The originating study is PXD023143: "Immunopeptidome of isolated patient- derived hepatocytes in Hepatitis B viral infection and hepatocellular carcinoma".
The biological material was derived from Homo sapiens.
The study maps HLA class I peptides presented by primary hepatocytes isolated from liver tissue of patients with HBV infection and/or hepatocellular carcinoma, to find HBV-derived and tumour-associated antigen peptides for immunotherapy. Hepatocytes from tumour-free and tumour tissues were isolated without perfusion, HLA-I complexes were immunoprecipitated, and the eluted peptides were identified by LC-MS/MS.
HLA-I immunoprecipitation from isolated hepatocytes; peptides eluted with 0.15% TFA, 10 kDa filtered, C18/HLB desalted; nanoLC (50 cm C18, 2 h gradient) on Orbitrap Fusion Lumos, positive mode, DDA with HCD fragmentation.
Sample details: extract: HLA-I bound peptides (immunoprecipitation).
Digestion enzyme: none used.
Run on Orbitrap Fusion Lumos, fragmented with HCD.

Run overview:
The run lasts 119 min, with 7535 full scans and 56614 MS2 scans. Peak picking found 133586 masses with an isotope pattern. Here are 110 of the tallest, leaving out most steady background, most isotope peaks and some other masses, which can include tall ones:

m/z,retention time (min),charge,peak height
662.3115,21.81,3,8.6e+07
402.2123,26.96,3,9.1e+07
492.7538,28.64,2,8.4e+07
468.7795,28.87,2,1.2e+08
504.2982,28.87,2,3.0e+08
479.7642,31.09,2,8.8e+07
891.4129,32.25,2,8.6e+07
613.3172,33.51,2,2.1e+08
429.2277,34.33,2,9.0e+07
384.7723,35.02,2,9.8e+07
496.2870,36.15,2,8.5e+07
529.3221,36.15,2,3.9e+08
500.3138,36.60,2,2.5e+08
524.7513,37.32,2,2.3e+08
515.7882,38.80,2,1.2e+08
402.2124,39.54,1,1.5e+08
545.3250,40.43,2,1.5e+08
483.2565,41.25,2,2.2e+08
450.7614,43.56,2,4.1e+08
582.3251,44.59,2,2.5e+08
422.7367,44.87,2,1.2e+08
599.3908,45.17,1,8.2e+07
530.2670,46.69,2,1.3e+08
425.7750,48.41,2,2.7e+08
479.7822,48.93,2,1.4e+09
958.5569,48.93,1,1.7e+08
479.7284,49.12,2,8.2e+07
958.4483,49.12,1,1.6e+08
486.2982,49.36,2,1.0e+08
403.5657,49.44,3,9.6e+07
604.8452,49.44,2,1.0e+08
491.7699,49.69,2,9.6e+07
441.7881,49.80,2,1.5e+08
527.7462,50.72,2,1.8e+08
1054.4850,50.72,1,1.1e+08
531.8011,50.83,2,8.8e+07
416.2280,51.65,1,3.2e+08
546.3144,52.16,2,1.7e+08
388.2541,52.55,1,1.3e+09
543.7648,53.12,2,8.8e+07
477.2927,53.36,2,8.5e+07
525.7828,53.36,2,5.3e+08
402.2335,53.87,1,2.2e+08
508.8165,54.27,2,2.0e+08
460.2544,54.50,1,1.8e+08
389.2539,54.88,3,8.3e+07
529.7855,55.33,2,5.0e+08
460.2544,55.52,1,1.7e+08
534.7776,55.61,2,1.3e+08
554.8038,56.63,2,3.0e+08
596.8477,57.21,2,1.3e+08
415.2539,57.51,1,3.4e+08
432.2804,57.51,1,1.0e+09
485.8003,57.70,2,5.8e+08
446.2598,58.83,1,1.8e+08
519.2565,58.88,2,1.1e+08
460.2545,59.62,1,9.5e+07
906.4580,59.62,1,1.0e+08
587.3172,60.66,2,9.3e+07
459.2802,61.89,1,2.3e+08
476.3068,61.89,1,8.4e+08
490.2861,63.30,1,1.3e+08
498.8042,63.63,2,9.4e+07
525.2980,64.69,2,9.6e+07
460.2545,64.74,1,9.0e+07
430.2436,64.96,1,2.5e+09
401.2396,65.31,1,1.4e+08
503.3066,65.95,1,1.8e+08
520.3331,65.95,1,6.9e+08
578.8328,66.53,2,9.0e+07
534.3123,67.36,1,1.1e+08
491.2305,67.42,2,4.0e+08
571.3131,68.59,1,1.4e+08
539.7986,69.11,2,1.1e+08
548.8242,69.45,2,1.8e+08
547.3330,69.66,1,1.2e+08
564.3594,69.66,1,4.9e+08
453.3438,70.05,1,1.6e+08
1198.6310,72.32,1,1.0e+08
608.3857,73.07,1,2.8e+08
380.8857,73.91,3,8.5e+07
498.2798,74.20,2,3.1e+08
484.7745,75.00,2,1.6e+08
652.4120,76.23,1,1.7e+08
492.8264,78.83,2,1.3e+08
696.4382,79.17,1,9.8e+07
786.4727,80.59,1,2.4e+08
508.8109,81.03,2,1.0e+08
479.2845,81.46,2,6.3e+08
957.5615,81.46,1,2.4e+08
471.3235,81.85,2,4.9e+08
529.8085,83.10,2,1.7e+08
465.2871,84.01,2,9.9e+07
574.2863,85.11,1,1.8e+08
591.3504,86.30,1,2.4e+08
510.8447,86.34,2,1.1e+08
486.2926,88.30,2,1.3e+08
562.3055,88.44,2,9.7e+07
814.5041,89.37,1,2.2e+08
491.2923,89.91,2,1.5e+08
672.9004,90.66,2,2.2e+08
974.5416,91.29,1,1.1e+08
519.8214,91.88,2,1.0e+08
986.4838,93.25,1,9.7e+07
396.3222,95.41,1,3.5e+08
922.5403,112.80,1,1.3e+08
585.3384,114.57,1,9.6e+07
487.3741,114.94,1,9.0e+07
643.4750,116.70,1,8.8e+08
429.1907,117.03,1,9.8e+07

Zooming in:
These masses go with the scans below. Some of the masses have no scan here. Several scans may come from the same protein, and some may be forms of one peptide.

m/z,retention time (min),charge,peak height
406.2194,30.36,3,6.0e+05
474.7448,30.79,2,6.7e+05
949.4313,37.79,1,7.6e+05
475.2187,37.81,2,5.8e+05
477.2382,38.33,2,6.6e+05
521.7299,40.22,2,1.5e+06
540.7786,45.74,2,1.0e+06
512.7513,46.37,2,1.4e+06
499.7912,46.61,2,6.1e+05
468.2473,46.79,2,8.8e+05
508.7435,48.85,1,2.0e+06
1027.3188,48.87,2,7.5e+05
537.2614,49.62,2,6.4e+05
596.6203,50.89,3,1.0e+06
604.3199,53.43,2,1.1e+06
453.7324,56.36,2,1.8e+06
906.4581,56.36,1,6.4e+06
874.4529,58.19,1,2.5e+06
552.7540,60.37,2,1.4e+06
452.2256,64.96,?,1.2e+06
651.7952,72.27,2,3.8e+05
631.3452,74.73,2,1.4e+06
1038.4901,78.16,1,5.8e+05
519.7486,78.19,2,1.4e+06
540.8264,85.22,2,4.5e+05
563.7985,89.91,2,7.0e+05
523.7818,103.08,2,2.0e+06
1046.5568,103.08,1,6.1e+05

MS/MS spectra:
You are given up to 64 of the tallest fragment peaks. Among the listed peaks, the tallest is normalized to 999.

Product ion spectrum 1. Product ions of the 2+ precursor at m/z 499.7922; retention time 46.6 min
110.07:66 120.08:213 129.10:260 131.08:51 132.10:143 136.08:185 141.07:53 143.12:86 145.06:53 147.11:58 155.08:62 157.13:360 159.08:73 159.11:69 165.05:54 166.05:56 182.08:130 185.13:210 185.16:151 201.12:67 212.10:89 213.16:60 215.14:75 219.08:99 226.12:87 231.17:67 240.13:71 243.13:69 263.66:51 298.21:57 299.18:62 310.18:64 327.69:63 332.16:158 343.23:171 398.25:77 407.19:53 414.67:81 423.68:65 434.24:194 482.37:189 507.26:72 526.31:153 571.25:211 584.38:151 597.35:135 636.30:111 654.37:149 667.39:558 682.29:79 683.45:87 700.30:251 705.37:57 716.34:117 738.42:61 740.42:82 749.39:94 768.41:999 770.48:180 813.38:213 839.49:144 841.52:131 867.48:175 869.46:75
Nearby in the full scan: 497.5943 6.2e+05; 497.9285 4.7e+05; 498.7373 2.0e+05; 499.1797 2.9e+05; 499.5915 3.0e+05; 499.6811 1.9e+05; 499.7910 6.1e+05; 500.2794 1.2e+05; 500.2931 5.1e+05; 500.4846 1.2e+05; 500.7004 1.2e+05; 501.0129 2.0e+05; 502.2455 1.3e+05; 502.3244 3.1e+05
Proposed sequence: RLQQAGNVL
Estimated confidence: almost certain
Peaks accounted for:
132.10  y1
213.16  y2-H2O
231.17  y2
263.66  b4++
299.18  b5++
327.69  b6++
398.25  b3
434.24  b8++
526.31  b4
597.35  b5
654.37  b6
740.42  a7
768.41  b7
839.49  a8
867.48  b8
Likely co-fragmented peptide: ALIEGGM(ox)KY, charge 2, m/z 499.25; its peaks: y1 182.08, b2 185.13, b3 298.21, y2 310.18, y5 571.25, y6 700.30, y7 813.38

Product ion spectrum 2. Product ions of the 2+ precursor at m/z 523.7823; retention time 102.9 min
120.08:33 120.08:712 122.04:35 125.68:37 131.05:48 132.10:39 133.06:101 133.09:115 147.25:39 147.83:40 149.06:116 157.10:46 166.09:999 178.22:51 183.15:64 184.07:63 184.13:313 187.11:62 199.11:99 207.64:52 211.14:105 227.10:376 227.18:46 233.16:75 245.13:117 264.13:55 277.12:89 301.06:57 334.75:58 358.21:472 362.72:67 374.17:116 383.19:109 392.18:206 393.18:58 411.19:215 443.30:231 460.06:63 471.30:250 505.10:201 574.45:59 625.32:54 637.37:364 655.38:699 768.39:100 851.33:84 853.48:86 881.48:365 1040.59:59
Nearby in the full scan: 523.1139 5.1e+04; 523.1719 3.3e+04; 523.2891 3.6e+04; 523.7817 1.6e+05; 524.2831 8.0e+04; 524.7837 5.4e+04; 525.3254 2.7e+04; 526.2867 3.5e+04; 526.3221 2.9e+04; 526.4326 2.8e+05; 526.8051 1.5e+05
Proposed sequence: LPFLPSPEF
Estimated confidence: almost certain
Peaks accounted for:
120.08  imm. F
166.09  y1
183.15  a2
199.11  internal PE-CO
211.14  b2
227.10  internal PE
245.13  internal PF
277.12  y2-H2O
358.21  b3
374.17  y3-H2O
392.18  y3
411.19  internal PSPE
443.30  a4
471.30  b4
637.37  b6-H2O
655.38  b6
853.48  a8
881.48  b8

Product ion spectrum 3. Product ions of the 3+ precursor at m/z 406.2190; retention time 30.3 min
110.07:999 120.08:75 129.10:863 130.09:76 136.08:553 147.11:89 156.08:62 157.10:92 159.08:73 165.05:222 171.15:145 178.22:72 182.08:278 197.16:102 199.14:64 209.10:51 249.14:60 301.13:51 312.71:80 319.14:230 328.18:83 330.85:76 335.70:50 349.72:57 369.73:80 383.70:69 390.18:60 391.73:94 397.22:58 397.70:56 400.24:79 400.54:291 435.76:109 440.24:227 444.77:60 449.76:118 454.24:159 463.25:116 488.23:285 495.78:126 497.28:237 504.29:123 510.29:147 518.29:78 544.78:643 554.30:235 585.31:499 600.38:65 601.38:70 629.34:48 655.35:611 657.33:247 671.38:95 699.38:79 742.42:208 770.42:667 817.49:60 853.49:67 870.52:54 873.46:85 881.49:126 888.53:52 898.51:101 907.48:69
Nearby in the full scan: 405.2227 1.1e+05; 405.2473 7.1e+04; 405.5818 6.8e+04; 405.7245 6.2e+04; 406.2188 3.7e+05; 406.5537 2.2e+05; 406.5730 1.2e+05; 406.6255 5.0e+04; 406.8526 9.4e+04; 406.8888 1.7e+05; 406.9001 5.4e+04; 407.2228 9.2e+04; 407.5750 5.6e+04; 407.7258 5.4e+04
Proposed sequence: KLNERSVAHY
Estimated confidence: almost certain
Peaks accounted for:
110.07  imm. H
136.08  imm. Y
182.08  y1
301.13  y2-H2O
319.14  y2
390.18  y3
400.54  precursor-NH3+++
449.76  b8++
488.23  y8++
518.29  b9++
544.78  y9++
870.52  a8
881.49  b8-NH3
898.51  b8

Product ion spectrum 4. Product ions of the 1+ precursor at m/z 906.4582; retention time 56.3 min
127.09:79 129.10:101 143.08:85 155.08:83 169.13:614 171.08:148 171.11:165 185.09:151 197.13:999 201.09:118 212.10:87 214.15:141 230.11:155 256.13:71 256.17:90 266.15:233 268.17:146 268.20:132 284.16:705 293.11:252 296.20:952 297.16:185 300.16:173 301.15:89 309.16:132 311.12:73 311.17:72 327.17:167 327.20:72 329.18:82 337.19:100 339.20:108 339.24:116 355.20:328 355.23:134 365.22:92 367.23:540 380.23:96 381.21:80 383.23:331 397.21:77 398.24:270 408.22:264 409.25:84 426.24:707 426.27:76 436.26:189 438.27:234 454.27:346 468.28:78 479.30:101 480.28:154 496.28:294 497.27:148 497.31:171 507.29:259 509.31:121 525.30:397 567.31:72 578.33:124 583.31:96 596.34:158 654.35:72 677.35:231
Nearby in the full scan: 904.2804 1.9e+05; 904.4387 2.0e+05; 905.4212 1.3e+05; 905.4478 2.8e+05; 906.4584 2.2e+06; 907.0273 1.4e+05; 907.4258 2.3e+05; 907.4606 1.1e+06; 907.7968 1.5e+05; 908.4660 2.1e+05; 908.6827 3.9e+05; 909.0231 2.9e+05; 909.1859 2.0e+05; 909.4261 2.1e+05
Proposed sequence: AASPVVAEY
Estimated confidence: almost certain
Peaks accounted for:
143.08  b2
230.11  b3
256.13  internal ASP
266.15  internal SPV-H2O
284.16  internal SPV
293.11  y2-H2O
296.20  internal PVV
300.16  internal VAE
309.16  b4-H2O
311.12  y2
327.17  b4
355.20  internal ASPV
367.23  internal PVVA
383.23  internal SPVV
398.24  a5
408.22  b5-H2O
426.24  b5
496.28  internal PVVAE
497.31  a6
507.29  b6-H2O
525.30  b6
578.33  b7-H2O
596.34  b7
677.35  y6

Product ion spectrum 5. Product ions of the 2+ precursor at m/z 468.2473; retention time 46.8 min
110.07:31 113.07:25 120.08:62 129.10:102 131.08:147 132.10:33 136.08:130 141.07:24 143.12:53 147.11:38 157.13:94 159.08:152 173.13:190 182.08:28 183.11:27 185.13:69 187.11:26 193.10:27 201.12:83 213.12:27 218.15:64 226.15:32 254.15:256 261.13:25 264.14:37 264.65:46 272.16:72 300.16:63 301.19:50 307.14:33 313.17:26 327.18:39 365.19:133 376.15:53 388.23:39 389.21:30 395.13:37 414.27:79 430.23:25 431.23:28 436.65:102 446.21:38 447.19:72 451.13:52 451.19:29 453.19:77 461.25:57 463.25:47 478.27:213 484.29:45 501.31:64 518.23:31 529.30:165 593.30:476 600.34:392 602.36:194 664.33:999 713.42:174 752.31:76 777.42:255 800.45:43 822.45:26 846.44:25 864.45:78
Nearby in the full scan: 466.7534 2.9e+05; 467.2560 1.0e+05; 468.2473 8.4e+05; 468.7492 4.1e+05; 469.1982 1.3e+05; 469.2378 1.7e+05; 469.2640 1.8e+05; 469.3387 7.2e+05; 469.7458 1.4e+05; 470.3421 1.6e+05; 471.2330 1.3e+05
Proposed sequence: ASLADIM(ox)AK
Estimated confidence: almost certain
Peaks accounted for:
129.10  y1-H2O
131.08  a2
141.07  b2-H2O
147.11  y1
157.13  internal LA-CO
159.08  b2
185.13  internal LA
201.12  y2-NH3
218.15  y2
254.15  b3-H2O
261.13  internal IM(ox)
272.16  b3
300.16  internal LAD
301.19  y3-CH4SO
365.19  y3
376.15  internal DIM(ox)
389.21  y7++
414.27  y4-CH4SO
447.19  internal ADIM(ox)
478.27  y4
529.30  y5-CH4SO
593.30  y5
600.34  y6-CH4SO
664.33  y6
713.42  y7-CH4SO
777.42  y7
800.45  y8-CH4SO
846.44  y8-H2O
864.45  y8

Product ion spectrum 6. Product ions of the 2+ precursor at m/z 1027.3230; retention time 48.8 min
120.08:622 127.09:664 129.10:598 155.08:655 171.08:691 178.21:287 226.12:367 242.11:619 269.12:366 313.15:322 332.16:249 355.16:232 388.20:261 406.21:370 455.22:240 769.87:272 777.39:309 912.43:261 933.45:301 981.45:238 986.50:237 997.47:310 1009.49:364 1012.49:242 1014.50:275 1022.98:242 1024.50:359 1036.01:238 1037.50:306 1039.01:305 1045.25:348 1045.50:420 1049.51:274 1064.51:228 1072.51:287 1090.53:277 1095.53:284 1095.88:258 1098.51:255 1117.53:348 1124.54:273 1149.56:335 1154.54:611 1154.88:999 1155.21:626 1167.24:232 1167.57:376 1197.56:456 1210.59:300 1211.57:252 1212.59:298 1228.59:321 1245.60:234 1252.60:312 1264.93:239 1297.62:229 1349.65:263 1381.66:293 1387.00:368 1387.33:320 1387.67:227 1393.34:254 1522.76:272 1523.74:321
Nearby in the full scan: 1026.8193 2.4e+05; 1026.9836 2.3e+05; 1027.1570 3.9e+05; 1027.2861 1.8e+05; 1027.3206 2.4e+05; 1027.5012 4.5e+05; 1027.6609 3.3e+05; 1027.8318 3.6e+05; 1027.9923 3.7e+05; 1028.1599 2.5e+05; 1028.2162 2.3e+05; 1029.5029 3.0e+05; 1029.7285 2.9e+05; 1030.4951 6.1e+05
Proposed sequence: unknown

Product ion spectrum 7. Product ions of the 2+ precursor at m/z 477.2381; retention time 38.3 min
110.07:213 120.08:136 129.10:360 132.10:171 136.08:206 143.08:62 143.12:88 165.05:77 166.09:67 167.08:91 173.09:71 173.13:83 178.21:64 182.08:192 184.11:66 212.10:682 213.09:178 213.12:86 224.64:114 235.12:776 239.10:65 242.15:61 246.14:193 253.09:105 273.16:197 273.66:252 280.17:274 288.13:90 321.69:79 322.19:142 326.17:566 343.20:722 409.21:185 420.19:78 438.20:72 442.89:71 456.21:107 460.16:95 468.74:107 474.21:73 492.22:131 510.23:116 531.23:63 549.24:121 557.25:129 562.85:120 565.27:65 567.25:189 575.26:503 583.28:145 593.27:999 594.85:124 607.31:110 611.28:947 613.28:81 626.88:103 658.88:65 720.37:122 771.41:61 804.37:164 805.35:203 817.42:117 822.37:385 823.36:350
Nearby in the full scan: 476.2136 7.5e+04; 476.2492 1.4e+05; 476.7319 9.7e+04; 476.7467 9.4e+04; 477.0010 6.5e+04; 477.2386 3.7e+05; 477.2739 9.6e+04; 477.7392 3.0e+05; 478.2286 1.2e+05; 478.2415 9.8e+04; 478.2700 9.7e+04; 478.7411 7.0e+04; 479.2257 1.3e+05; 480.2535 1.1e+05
Proposed sequence: HPSSTTPNL
Estimated confidence: almost certain
Peaks accounted for:
110.07  imm. H
132.10  y1
184.11  internal PN-CO
212.10  internal PN
235.12  b2
246.14  y2
326.17  y3-NH3
343.20  y3
492.22  b5-H2O
510.23  b5
583.28  a6
593.27  b6-H2O
611.28  b6
804.37  b8-H2O
805.35  b8-NH3
822.37  b8

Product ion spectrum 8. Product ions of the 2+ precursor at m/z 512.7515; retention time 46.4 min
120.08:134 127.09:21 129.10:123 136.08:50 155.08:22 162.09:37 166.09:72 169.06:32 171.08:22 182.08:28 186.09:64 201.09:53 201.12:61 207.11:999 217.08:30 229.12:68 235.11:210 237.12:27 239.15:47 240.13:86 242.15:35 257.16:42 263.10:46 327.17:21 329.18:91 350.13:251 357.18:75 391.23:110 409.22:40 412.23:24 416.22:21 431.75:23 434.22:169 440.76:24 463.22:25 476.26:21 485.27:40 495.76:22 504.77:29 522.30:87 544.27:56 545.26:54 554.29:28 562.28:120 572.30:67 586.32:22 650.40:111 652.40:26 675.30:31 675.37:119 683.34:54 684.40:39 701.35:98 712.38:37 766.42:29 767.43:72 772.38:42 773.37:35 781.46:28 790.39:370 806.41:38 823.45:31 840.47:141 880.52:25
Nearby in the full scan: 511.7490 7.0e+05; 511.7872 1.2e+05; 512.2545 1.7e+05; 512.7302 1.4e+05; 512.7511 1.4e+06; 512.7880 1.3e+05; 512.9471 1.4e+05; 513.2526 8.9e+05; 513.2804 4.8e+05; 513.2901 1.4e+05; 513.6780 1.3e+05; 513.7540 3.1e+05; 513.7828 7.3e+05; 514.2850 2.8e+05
Proposed sequence: SFDLQKSEA
Estimated confidence: almost certain
Peaks accounted for:
120.08  imm. F
201.09  y2-H2O
201.12  internal DL-CO
207.11  a2
217.08  internal SE
229.12  internal DL
235.11  b2
242.15  internal LQ
257.16  internal QK
263.10  internal FD
329.18  y6-H2O++
350.13  b3
357.18  internal DLQ
416.22  y4-H2O
434.22  y4
463.22  b4
485.27  internal DLQK
544.27  y5-H2O
545.26  y5-NH3
562.28  y5
675.37  y6
772.38  y7-H2O
773.37  y7-NH3
790.39  y7
806.41  b7

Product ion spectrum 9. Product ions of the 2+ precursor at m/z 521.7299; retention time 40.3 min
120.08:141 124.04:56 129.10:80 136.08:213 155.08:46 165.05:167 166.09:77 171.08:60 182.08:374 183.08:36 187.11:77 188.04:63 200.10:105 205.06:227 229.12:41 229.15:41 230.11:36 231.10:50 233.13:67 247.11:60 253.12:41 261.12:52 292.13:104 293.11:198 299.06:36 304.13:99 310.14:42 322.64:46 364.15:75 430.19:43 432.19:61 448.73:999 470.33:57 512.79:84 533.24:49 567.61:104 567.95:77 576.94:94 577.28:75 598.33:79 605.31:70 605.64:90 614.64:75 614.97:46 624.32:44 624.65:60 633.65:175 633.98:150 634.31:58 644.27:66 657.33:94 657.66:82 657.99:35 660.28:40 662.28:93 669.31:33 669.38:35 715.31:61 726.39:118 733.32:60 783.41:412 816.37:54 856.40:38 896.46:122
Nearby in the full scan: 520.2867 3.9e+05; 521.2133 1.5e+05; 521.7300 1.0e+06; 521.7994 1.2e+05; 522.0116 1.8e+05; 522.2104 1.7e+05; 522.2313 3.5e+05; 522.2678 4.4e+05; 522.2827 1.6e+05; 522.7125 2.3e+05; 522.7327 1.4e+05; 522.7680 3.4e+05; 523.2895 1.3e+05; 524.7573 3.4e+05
Proposed sequence: GM(ox)VQTEAQY
Estimated confidence: almost certain
Peaks accounted for:
136.08  imm. Y
182.08  y1
205.06  b2
292.13  y2-H2O
293.11  y2-NH3
304.13  b3
310.14  y2
364.15  y3-NH3
430.19  internal QTEA
432.19  b4
533.24  b5
644.27  b6-H2O
662.28  b6
715.31  b7-H2O
733.32  b7

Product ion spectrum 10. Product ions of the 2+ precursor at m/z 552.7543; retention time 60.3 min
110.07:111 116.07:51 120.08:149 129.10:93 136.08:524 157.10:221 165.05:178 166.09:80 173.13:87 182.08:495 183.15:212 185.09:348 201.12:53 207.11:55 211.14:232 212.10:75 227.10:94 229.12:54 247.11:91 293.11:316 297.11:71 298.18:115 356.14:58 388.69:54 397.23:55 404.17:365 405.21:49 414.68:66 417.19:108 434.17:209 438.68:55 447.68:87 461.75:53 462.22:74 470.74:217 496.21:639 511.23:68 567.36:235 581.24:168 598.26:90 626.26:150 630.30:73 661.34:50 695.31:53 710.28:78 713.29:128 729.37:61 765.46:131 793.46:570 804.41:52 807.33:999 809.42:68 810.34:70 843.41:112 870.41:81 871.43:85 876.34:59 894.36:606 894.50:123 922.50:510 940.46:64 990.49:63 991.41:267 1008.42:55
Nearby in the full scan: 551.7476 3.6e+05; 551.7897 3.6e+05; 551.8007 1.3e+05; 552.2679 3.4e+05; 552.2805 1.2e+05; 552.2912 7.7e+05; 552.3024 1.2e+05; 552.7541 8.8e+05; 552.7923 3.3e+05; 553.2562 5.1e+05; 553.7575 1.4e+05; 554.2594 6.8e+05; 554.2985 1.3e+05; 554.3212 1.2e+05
Proposed sequence: LPSPEFHDY
Estimated confidence: almost certain
Peaks accounted for:
110.07  imm. H
120.08  imm. F
136.08  imm. Y
157.10  internal PS-CO
182.08  y1
183.15  a2
185.09  internal PS
211.14  b2
227.10  internal PE
297.11  y2
298.18  b3
404.17  y6++
434.17  y3
438.68  y7-H2O++
447.68  y7++
462.22  b8++
496.21  y8++
511.23  internal PEFH
581.24  y4
626.26  internal PEFHD
695.31  internal PSPEFH
710.28  y5
807.33  y6
876.34  y7-H2O
894.36  y7
991.41  y8

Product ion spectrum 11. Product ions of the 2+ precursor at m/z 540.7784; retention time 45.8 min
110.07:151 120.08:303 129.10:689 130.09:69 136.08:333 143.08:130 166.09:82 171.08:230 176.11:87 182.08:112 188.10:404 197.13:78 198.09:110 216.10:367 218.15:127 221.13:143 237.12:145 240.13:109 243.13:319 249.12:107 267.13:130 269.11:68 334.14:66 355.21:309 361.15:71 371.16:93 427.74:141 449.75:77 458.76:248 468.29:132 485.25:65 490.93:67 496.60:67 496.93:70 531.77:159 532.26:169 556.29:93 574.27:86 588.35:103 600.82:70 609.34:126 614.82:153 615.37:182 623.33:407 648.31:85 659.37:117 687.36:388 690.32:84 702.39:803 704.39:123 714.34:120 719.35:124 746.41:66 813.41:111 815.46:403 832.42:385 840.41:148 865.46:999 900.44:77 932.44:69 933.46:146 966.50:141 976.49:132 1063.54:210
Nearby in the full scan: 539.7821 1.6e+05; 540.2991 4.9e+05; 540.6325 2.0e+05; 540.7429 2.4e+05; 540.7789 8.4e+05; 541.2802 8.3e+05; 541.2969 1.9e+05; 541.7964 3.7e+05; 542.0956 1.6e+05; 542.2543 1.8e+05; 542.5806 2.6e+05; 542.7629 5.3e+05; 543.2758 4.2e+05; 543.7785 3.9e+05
Proposed sequence: NTYSFIHAK
Estimated confidence: almost certain
Peaks accounted for:
110.07  imm. H
120.08  imm. F
129.10  y1-H2O
130.09  y1-NH3
136.08  imm. Y
188.10  a2
198.09  b2-H2O
216.10  b2
218.15  y2
355.21  y3
361.15  b3-H2O
468.29  y4
485.25  internal SFIH
531.77  precursor-H2O++
532.26  precursor-NH3++
615.37  y5
702.39  y6
865.46  y7
966.50  y8

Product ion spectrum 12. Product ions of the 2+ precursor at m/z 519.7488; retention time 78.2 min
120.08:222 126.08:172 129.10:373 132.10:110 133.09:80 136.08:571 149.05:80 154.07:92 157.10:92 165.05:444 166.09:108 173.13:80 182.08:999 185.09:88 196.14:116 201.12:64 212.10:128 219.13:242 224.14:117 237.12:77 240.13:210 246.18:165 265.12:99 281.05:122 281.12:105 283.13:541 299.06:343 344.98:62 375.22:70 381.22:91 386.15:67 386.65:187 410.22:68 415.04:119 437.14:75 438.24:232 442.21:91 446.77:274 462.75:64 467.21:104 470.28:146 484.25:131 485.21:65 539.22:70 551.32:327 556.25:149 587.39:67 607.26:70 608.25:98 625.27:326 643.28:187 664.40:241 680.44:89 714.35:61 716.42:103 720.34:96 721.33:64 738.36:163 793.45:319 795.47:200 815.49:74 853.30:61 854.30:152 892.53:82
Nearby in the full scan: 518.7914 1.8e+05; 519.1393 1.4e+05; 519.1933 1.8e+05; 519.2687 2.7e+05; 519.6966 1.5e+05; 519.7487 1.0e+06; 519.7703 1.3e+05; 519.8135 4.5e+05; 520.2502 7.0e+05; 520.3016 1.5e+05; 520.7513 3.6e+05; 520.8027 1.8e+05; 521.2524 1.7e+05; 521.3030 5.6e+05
Proposed sequence: NPSWASITY
Estimated confidence: almost certain
Peaks accounted for:
136.08  imm. Y
182.08  y1
212.10  b2
265.12  y2-H2O
281.12  b3-H2O
283.13  y2
442.21  internal PSWA
467.21  b4-H2O
485.21  b4
539.22  b5-NH3
556.25  b5
625.27  b6-H2O
643.28  b6
738.36  b7-H2O

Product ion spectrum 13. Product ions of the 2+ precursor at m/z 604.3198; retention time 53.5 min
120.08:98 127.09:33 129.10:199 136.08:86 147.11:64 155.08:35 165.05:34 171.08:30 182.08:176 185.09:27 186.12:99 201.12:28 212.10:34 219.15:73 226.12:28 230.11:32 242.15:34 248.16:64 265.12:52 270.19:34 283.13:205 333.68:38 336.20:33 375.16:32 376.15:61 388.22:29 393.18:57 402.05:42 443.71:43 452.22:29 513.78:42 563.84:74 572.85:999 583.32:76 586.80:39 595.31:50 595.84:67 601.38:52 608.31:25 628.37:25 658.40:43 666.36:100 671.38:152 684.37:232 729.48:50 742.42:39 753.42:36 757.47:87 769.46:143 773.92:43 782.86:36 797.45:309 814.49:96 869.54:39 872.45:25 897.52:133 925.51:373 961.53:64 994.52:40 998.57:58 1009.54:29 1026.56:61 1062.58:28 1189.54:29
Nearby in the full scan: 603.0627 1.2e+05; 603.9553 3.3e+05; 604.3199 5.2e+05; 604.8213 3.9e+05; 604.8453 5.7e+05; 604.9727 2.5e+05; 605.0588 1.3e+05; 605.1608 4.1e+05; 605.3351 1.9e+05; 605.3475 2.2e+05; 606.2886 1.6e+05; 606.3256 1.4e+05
Proposed sequence: RLPSETIQTY
Estimated confidence: almost certain
Peaks accounted for:
136.08  imm. Y
182.08  y1
265.12  y2-H2O
270.19  b2
283.13  y2
333.68  b6-H2O++
393.18  y3-H2O
513.78  b9++
583.32  b5
595.31  precursor-H2O++
666.36  b6-H2O
684.37  b6
769.46  a7
797.45  b7
897.52  a8
925.51  b8
1026.56  b9

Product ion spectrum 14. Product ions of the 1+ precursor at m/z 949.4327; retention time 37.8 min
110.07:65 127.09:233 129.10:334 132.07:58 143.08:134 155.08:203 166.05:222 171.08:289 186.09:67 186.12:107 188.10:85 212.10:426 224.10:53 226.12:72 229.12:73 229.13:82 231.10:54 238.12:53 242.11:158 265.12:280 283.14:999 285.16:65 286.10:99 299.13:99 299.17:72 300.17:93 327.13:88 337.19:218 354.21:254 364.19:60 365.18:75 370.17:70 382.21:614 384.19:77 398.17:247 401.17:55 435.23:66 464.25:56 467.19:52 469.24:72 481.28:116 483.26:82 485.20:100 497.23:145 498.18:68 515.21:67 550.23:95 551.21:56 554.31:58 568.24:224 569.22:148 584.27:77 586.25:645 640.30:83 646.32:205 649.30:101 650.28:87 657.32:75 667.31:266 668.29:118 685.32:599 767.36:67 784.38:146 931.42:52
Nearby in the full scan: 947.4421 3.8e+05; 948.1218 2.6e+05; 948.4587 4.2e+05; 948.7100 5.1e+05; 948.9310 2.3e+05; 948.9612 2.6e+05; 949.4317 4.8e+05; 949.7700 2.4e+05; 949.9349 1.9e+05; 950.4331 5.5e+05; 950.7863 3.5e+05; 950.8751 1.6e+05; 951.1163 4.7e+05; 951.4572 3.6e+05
Proposed sequence: TSDPNAVVM(ox)
Estimated confidence: almost certain
Peaks accounted for:
166.05  y1
265.12  y2
283.14  internal PNA
285.16  internal NAV
327.13  internal DPN
364.19  y3
382.21  internal PNAV
398.17  internal DPNA
401.17  b4
435.23  y4
481.28  internal PNAVV
498.18  b5-NH3
515.21  b5
568.24  b6-H2O
569.22  b6-NH3
586.25  b6
646.32  y6
657.32  a7
667.31  b7-H2O
668.29  b7-NH3
685.32  b7
767.36  b8-NH3
784.38  b8
931.42  precursor-H2O

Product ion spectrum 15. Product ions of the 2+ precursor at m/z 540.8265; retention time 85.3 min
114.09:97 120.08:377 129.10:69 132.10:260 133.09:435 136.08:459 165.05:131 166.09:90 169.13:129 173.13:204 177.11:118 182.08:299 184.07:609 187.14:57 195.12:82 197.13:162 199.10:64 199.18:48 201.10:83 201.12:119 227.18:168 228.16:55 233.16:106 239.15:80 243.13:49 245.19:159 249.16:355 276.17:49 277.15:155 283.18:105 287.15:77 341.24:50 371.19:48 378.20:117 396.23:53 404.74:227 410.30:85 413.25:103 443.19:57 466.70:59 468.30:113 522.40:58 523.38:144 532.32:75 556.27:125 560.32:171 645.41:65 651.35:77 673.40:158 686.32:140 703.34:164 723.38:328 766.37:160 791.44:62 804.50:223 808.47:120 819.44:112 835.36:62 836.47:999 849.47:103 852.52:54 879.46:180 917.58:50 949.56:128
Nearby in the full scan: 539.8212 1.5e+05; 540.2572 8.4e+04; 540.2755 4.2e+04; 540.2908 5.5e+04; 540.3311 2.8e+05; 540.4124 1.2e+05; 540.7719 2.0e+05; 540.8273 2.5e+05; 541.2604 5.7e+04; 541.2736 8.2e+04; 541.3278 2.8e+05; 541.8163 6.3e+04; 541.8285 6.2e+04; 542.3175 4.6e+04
Proposed sequence: YLFKGNILL
Estimated confidence: almost certain
Peaks accounted for:
114.09  y1-H2O
120.08  imm. F
132.10  y1
136.08  imm. Y
227.18  y2-H2O
245.19  y2
249.16  a2
277.15  b2
396.23  a3
413.25  internal KGNI
723.38  b6
804.50  y7
808.47  a7
819.44  b7-NH3
836.47  b7
917.58  y8
949.56  b8

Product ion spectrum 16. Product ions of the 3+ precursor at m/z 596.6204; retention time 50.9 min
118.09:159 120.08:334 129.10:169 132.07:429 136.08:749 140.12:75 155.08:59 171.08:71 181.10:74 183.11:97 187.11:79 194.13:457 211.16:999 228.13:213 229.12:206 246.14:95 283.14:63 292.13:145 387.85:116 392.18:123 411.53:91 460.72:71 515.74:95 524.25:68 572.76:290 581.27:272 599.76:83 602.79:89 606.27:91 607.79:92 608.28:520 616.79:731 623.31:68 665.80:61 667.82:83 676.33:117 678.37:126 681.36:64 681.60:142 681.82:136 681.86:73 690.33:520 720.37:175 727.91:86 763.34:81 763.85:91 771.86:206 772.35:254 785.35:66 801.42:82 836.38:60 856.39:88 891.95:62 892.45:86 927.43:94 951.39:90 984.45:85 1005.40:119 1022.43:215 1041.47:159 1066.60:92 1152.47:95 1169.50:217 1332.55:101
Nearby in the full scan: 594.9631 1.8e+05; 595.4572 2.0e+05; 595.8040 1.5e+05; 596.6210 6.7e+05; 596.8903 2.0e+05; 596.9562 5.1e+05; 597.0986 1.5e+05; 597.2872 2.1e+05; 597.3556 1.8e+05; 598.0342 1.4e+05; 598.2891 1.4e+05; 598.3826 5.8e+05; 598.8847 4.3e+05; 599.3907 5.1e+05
Proposed sequence: unassigned

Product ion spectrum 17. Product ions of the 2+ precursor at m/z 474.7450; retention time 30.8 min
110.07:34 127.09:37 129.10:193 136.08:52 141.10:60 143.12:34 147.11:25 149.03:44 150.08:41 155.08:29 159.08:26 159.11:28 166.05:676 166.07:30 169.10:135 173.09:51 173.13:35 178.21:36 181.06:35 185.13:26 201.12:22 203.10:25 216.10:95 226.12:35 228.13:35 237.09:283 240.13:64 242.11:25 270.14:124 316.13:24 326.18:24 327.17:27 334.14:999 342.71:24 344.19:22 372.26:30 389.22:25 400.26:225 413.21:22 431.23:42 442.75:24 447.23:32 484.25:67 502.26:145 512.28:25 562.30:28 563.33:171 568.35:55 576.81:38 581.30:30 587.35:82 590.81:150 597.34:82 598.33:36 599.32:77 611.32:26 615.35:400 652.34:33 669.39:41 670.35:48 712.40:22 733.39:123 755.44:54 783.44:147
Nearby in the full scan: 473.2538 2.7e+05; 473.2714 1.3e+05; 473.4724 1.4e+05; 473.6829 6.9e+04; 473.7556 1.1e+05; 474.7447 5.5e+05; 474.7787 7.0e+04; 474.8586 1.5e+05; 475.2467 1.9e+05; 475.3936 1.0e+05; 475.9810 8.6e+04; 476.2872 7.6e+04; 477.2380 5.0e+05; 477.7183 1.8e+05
Proposed sequence: SQKSAIPAM(ox)
Estimated confidence: almost certain
Peaks accounted for:
141.10  internal PA-CO
159.08  internal SA
166.05  y1
169.10  internal PA
173.09  y2-CH4SO
185.13  internal AI
216.10  b2
237.09  y2
270.14  y3-CH4SO
316.13  y3-H2O
326.18  b3-H2O
327.17  b3-NH3
334.14  y3
344.19  b3
400.26  internal KSAI
413.21  b4-H2O
431.23  b4
442.75  precursor-CH4SO++
447.23  y4
484.25  b5-H2O
502.26  b5
587.35  a6
597.34  b6-H2O
615.35  b6
669.39  y7-CH4SO
712.40  b7
733.39  y7
755.44  a8
783.44  b8

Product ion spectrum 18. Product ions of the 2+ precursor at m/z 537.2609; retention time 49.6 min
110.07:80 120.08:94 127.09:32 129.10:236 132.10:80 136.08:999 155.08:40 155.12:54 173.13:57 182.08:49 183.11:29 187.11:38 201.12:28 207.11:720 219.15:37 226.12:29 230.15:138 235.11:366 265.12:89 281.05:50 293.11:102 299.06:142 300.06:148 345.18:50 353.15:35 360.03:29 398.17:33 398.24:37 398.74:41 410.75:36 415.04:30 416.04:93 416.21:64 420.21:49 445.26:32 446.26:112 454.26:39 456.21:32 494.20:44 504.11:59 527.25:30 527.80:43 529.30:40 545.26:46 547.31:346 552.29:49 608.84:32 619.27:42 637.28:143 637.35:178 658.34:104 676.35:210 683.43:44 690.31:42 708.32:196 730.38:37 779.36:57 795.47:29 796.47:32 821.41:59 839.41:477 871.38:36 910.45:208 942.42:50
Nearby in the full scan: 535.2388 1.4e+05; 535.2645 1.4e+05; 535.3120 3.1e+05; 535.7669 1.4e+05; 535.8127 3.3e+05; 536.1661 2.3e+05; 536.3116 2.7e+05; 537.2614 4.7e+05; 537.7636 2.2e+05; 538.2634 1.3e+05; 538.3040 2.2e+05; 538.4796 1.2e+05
Proposed sequence: YAYETKDAL
Estimated confidence: almost certain
Peaks accounted for:
132.10  y1
136.08  imm. Y
207.11  a2
230.15  internal TK
235.11  b2
265.12  internal YE-CO
293.11  internal YE
345.18  internal TKD
398.17  b3
416.21  internal TKDA
420.21  y7++
446.26  y4
529.30  y5-H2O
547.31  y5
658.34  y6-H2O
676.35  y6
821.41  y7-H2O
839.41  y7
871.38  b7
910.45  y8
942.42  b8

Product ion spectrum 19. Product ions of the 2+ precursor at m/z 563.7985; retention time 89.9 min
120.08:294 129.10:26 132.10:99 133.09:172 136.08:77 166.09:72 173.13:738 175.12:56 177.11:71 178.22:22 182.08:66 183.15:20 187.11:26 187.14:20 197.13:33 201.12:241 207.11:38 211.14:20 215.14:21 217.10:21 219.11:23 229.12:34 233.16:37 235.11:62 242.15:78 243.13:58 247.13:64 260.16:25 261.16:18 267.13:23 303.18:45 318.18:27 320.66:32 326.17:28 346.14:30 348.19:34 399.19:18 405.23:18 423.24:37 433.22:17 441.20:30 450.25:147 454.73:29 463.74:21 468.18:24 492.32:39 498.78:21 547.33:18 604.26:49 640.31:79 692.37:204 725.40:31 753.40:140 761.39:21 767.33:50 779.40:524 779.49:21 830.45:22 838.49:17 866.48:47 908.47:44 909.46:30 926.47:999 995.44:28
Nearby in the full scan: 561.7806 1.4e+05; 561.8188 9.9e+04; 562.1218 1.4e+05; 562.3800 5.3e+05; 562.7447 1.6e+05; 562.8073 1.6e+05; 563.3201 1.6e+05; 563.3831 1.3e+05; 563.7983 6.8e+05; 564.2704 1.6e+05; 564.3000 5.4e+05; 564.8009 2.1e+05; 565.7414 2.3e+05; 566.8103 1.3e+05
Proposed sequence: SIFSEIFQR
Estimated confidence: almost certain
Peaks accounted for:
120.08  imm. F
173.13  a2
175.12  y1
201.12  b2
207.11  internal FS-CO
215.14  internal EI-CO
217.10  internal FS-H2O
233.16  internal IF-CO
235.11  internal FS
243.13  internal EI
261.16  internal IF
303.18  y2
348.19  b3
433.22  y3-NH3
450.25  y3
454.73  y7-H2O++
463.74  y7++
692.37  y5
761.39  y6-H2O
779.40  y6
908.47  y7-H2O
926.47  y7

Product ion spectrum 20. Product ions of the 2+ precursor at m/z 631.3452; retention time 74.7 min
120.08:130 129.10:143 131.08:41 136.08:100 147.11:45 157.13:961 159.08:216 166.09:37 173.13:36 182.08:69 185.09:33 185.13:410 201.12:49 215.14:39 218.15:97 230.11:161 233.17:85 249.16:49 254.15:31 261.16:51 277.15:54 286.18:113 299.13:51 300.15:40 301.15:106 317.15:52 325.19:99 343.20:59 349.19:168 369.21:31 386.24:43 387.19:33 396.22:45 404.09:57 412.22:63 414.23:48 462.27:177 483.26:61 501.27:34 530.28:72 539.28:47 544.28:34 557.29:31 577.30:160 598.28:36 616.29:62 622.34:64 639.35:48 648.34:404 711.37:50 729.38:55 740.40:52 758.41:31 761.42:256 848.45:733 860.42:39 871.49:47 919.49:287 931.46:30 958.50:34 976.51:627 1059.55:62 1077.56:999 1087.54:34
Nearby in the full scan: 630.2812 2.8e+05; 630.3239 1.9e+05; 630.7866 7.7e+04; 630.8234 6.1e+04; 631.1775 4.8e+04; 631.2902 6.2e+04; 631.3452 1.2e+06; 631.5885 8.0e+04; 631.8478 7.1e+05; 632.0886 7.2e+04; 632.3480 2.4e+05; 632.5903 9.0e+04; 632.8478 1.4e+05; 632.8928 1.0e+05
Against scan 5, this peptide measures about 326.20 Da heavier. Shared peaks include that scan's y1 and y2. Shifted by that mass: that scan's y5 to 919.49 (y9 here).
Proposed sequence: AITGASLADIMAK
Estimated confidence: almost certain
Peaks accounted for:
129.10  y1-H2O
131.08  internal TG-CO
147.11  y1
157.13  a2
159.08  internal TG
185.13  b2
201.12  y2-NH3
215.14  internal IT
218.15  y2
230.11  internal TGA
286.18  b3
300.15  internal LAD
317.15  internal TGAS
325.19  b4-H2O
343.20  b4
349.19  y3
386.24  a5
387.19  internal SLAD
396.22  b5-H2O
414.23  b5
462.27  y4
483.26  b6-H2O
501.27  b6
530.28  y11-H2O++
539.28  y11++
577.30  y5
622.34  precursor-H2O++
648.34  y6
761.42  y7
848.45  y8
919.49  y9
958.50  y10-H2O
976.51  y10
1059.55  y11-H2O
1077.56  y11

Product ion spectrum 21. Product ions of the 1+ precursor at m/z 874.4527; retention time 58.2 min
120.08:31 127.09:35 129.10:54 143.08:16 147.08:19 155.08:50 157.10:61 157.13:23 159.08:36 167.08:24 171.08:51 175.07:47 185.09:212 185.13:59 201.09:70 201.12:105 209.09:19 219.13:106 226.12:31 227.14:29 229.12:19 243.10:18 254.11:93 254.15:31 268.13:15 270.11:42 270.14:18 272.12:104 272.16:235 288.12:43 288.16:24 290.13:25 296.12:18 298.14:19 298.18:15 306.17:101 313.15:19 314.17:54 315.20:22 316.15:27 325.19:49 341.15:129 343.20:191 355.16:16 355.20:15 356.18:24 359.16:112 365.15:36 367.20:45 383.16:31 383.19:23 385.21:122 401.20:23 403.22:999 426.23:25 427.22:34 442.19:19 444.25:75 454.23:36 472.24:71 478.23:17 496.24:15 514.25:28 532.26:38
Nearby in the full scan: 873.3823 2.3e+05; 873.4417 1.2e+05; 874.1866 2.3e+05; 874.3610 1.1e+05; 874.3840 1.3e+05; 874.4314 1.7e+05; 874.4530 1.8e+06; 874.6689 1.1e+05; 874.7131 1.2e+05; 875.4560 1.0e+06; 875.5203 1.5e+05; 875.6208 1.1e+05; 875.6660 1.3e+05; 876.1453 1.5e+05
Proposed sequence: SAIAEPSSL
Estimated confidence: almost certain
Peaks accounted for:
147.08  internal SS-CO
157.10  internal PS-CO
157.13  internal AI-CO
159.08  b2
167.08  internal PS-H2O
175.07  internal SS
185.09  internal PS
185.13  internal AI
201.09  internal AE
201.12  y2-H2O
219.13  y2
254.11  internal PSS-H2O
272.12  internal PSS
272.16  b3
288.16  y3-H2O
298.14  internal AEP
306.17  y3
314.17  internal IAE
315.20  a4
325.19  b4-H2O
343.20  b4
385.21  y4-H2O
403.22  y4
444.25  a5
454.23  b5-H2O
472.24  b5
514.25  y5-H2O
532.26  y5

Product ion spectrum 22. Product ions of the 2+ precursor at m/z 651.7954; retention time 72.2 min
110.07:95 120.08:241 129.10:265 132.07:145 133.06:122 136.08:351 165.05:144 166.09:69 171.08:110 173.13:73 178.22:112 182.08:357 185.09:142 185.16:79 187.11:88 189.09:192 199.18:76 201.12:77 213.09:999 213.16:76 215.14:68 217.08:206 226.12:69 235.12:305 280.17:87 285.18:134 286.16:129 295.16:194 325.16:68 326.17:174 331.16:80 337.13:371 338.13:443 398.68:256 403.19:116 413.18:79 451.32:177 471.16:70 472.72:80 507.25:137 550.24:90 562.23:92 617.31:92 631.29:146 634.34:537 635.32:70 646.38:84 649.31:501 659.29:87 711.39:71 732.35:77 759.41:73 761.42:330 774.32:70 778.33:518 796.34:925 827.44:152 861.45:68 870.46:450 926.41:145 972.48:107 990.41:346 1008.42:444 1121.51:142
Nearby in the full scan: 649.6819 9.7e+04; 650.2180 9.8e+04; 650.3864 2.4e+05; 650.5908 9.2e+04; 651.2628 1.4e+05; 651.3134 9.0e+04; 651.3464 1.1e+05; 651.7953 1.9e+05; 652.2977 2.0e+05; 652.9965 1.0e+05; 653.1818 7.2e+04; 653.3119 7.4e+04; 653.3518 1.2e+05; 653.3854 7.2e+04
Proposed sequence: HPWEVM(ox)PDLY
Estimated confidence: almost certain
Peaks accounted for:
110.07  imm. H
136.08  imm. Y
182.08  y1
235.12  b2
295.16  y2
325.16  b5++
326.17  internal PDL
398.68  b6++
403.19  b3-H2O
413.18  internal PWE
507.25  y4
550.24  b4
562.23  internal WEVM(ox)
631.29  b5-H2O
649.31  b5
659.29  internal PWEVM(ox)
732.35  b6-CH4SO
778.33  b6-H2O
796.34  b6
990.41  b8-H2O
1008.42  b8
1121.51  b9

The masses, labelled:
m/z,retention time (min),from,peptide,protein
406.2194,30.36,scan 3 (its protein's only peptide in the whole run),KLNERSVAHY,PHETA2 (rests on one peptide)
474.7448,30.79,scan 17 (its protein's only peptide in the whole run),SQKSAIPAM(ox),KANK1 (rests on one peptide)
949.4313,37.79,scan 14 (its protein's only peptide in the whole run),TSDPNAVVM(ox),HDHD2 (rests on one peptide)
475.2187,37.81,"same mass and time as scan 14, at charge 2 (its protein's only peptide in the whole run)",TSDPNAVVM(ox),HDHD2 (rests on one peptide)
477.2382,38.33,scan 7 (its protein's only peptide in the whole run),HPSSTTPNL,ARSA (rests on one peptide)
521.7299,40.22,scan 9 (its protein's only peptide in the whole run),GM(ox)VQTEAQY,PTPN6 (or a close relative) (rests on one peptide)
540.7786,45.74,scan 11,NTYSFIHAK,SEC14L2
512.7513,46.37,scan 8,SFDLQKSEA,SEC14L2
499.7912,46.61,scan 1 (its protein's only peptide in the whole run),RLQQAGNVL,C19orf25 (rests on one peptide)
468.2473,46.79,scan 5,ASLADIM(ox)AK,RPL24
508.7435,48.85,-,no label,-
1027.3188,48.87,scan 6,no label,-
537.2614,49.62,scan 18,YAYETKDAL,GRK4 (or a close relative)
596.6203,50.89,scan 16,no label,-
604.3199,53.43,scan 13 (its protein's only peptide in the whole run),RLPSETIQTY,KRCC1 (rests on one peptide)
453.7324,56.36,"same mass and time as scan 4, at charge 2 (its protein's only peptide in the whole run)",AASPVVAEY,LIME1 (rests on one peptide)
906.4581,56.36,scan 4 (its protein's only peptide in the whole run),AASPVVAEY,LIME1 (rests on one peptide)
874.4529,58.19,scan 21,SAIAEPSSL,ARFGAP3
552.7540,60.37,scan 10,LPSPEFHDY,FAXDC2
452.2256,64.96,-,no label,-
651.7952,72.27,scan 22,HPWEVM(ox)PDLY,RPSA2 (or a close relative)
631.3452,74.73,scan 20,AITGASLADIMAK,RPL24
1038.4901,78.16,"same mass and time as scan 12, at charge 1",NPSWASITY,ARFGAP3 (or a close relative)
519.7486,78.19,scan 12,NPSWASITY,ARFGAP3 (or a close relative)
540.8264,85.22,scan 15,YLFKGNILL,TXNDC16
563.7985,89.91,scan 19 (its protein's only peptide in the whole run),SIFSEIFQR,CPED1 (rests on one peptide)
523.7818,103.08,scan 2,LPFLPSPEF,FAXDC2
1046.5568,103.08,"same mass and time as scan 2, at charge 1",LPFLPSPEF,FAXDC2

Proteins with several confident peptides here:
- Scans 2 and 10: 2 peptides of Fatty acid hydroxylase domain-containing protein 2 (FAXDC2, Q96IV6). These scans cover residues 267-278 of its 333 residues.
- Scans 5 and 20: 2 peptides of Large ribosomal subunit protein eL24 (RPL24, P83731). These scans cover residues 81-93 of its 157 residues.
- Scans 8 and 11: 2 peptides of SEC14-like protein 2 (SEC14L2, O76054). These scans cover residues 46-54 and 367-375 of its 403 residues.
- Scans 12 and 21: 2 peptides of ADP-ribosylation factor GTPase-activating protein 3 (ARFGAP3, Q9NP61). These scans cover residues 32-40 and 167-175 of its 516 residues. 1 of the peptides could also come from a close relative.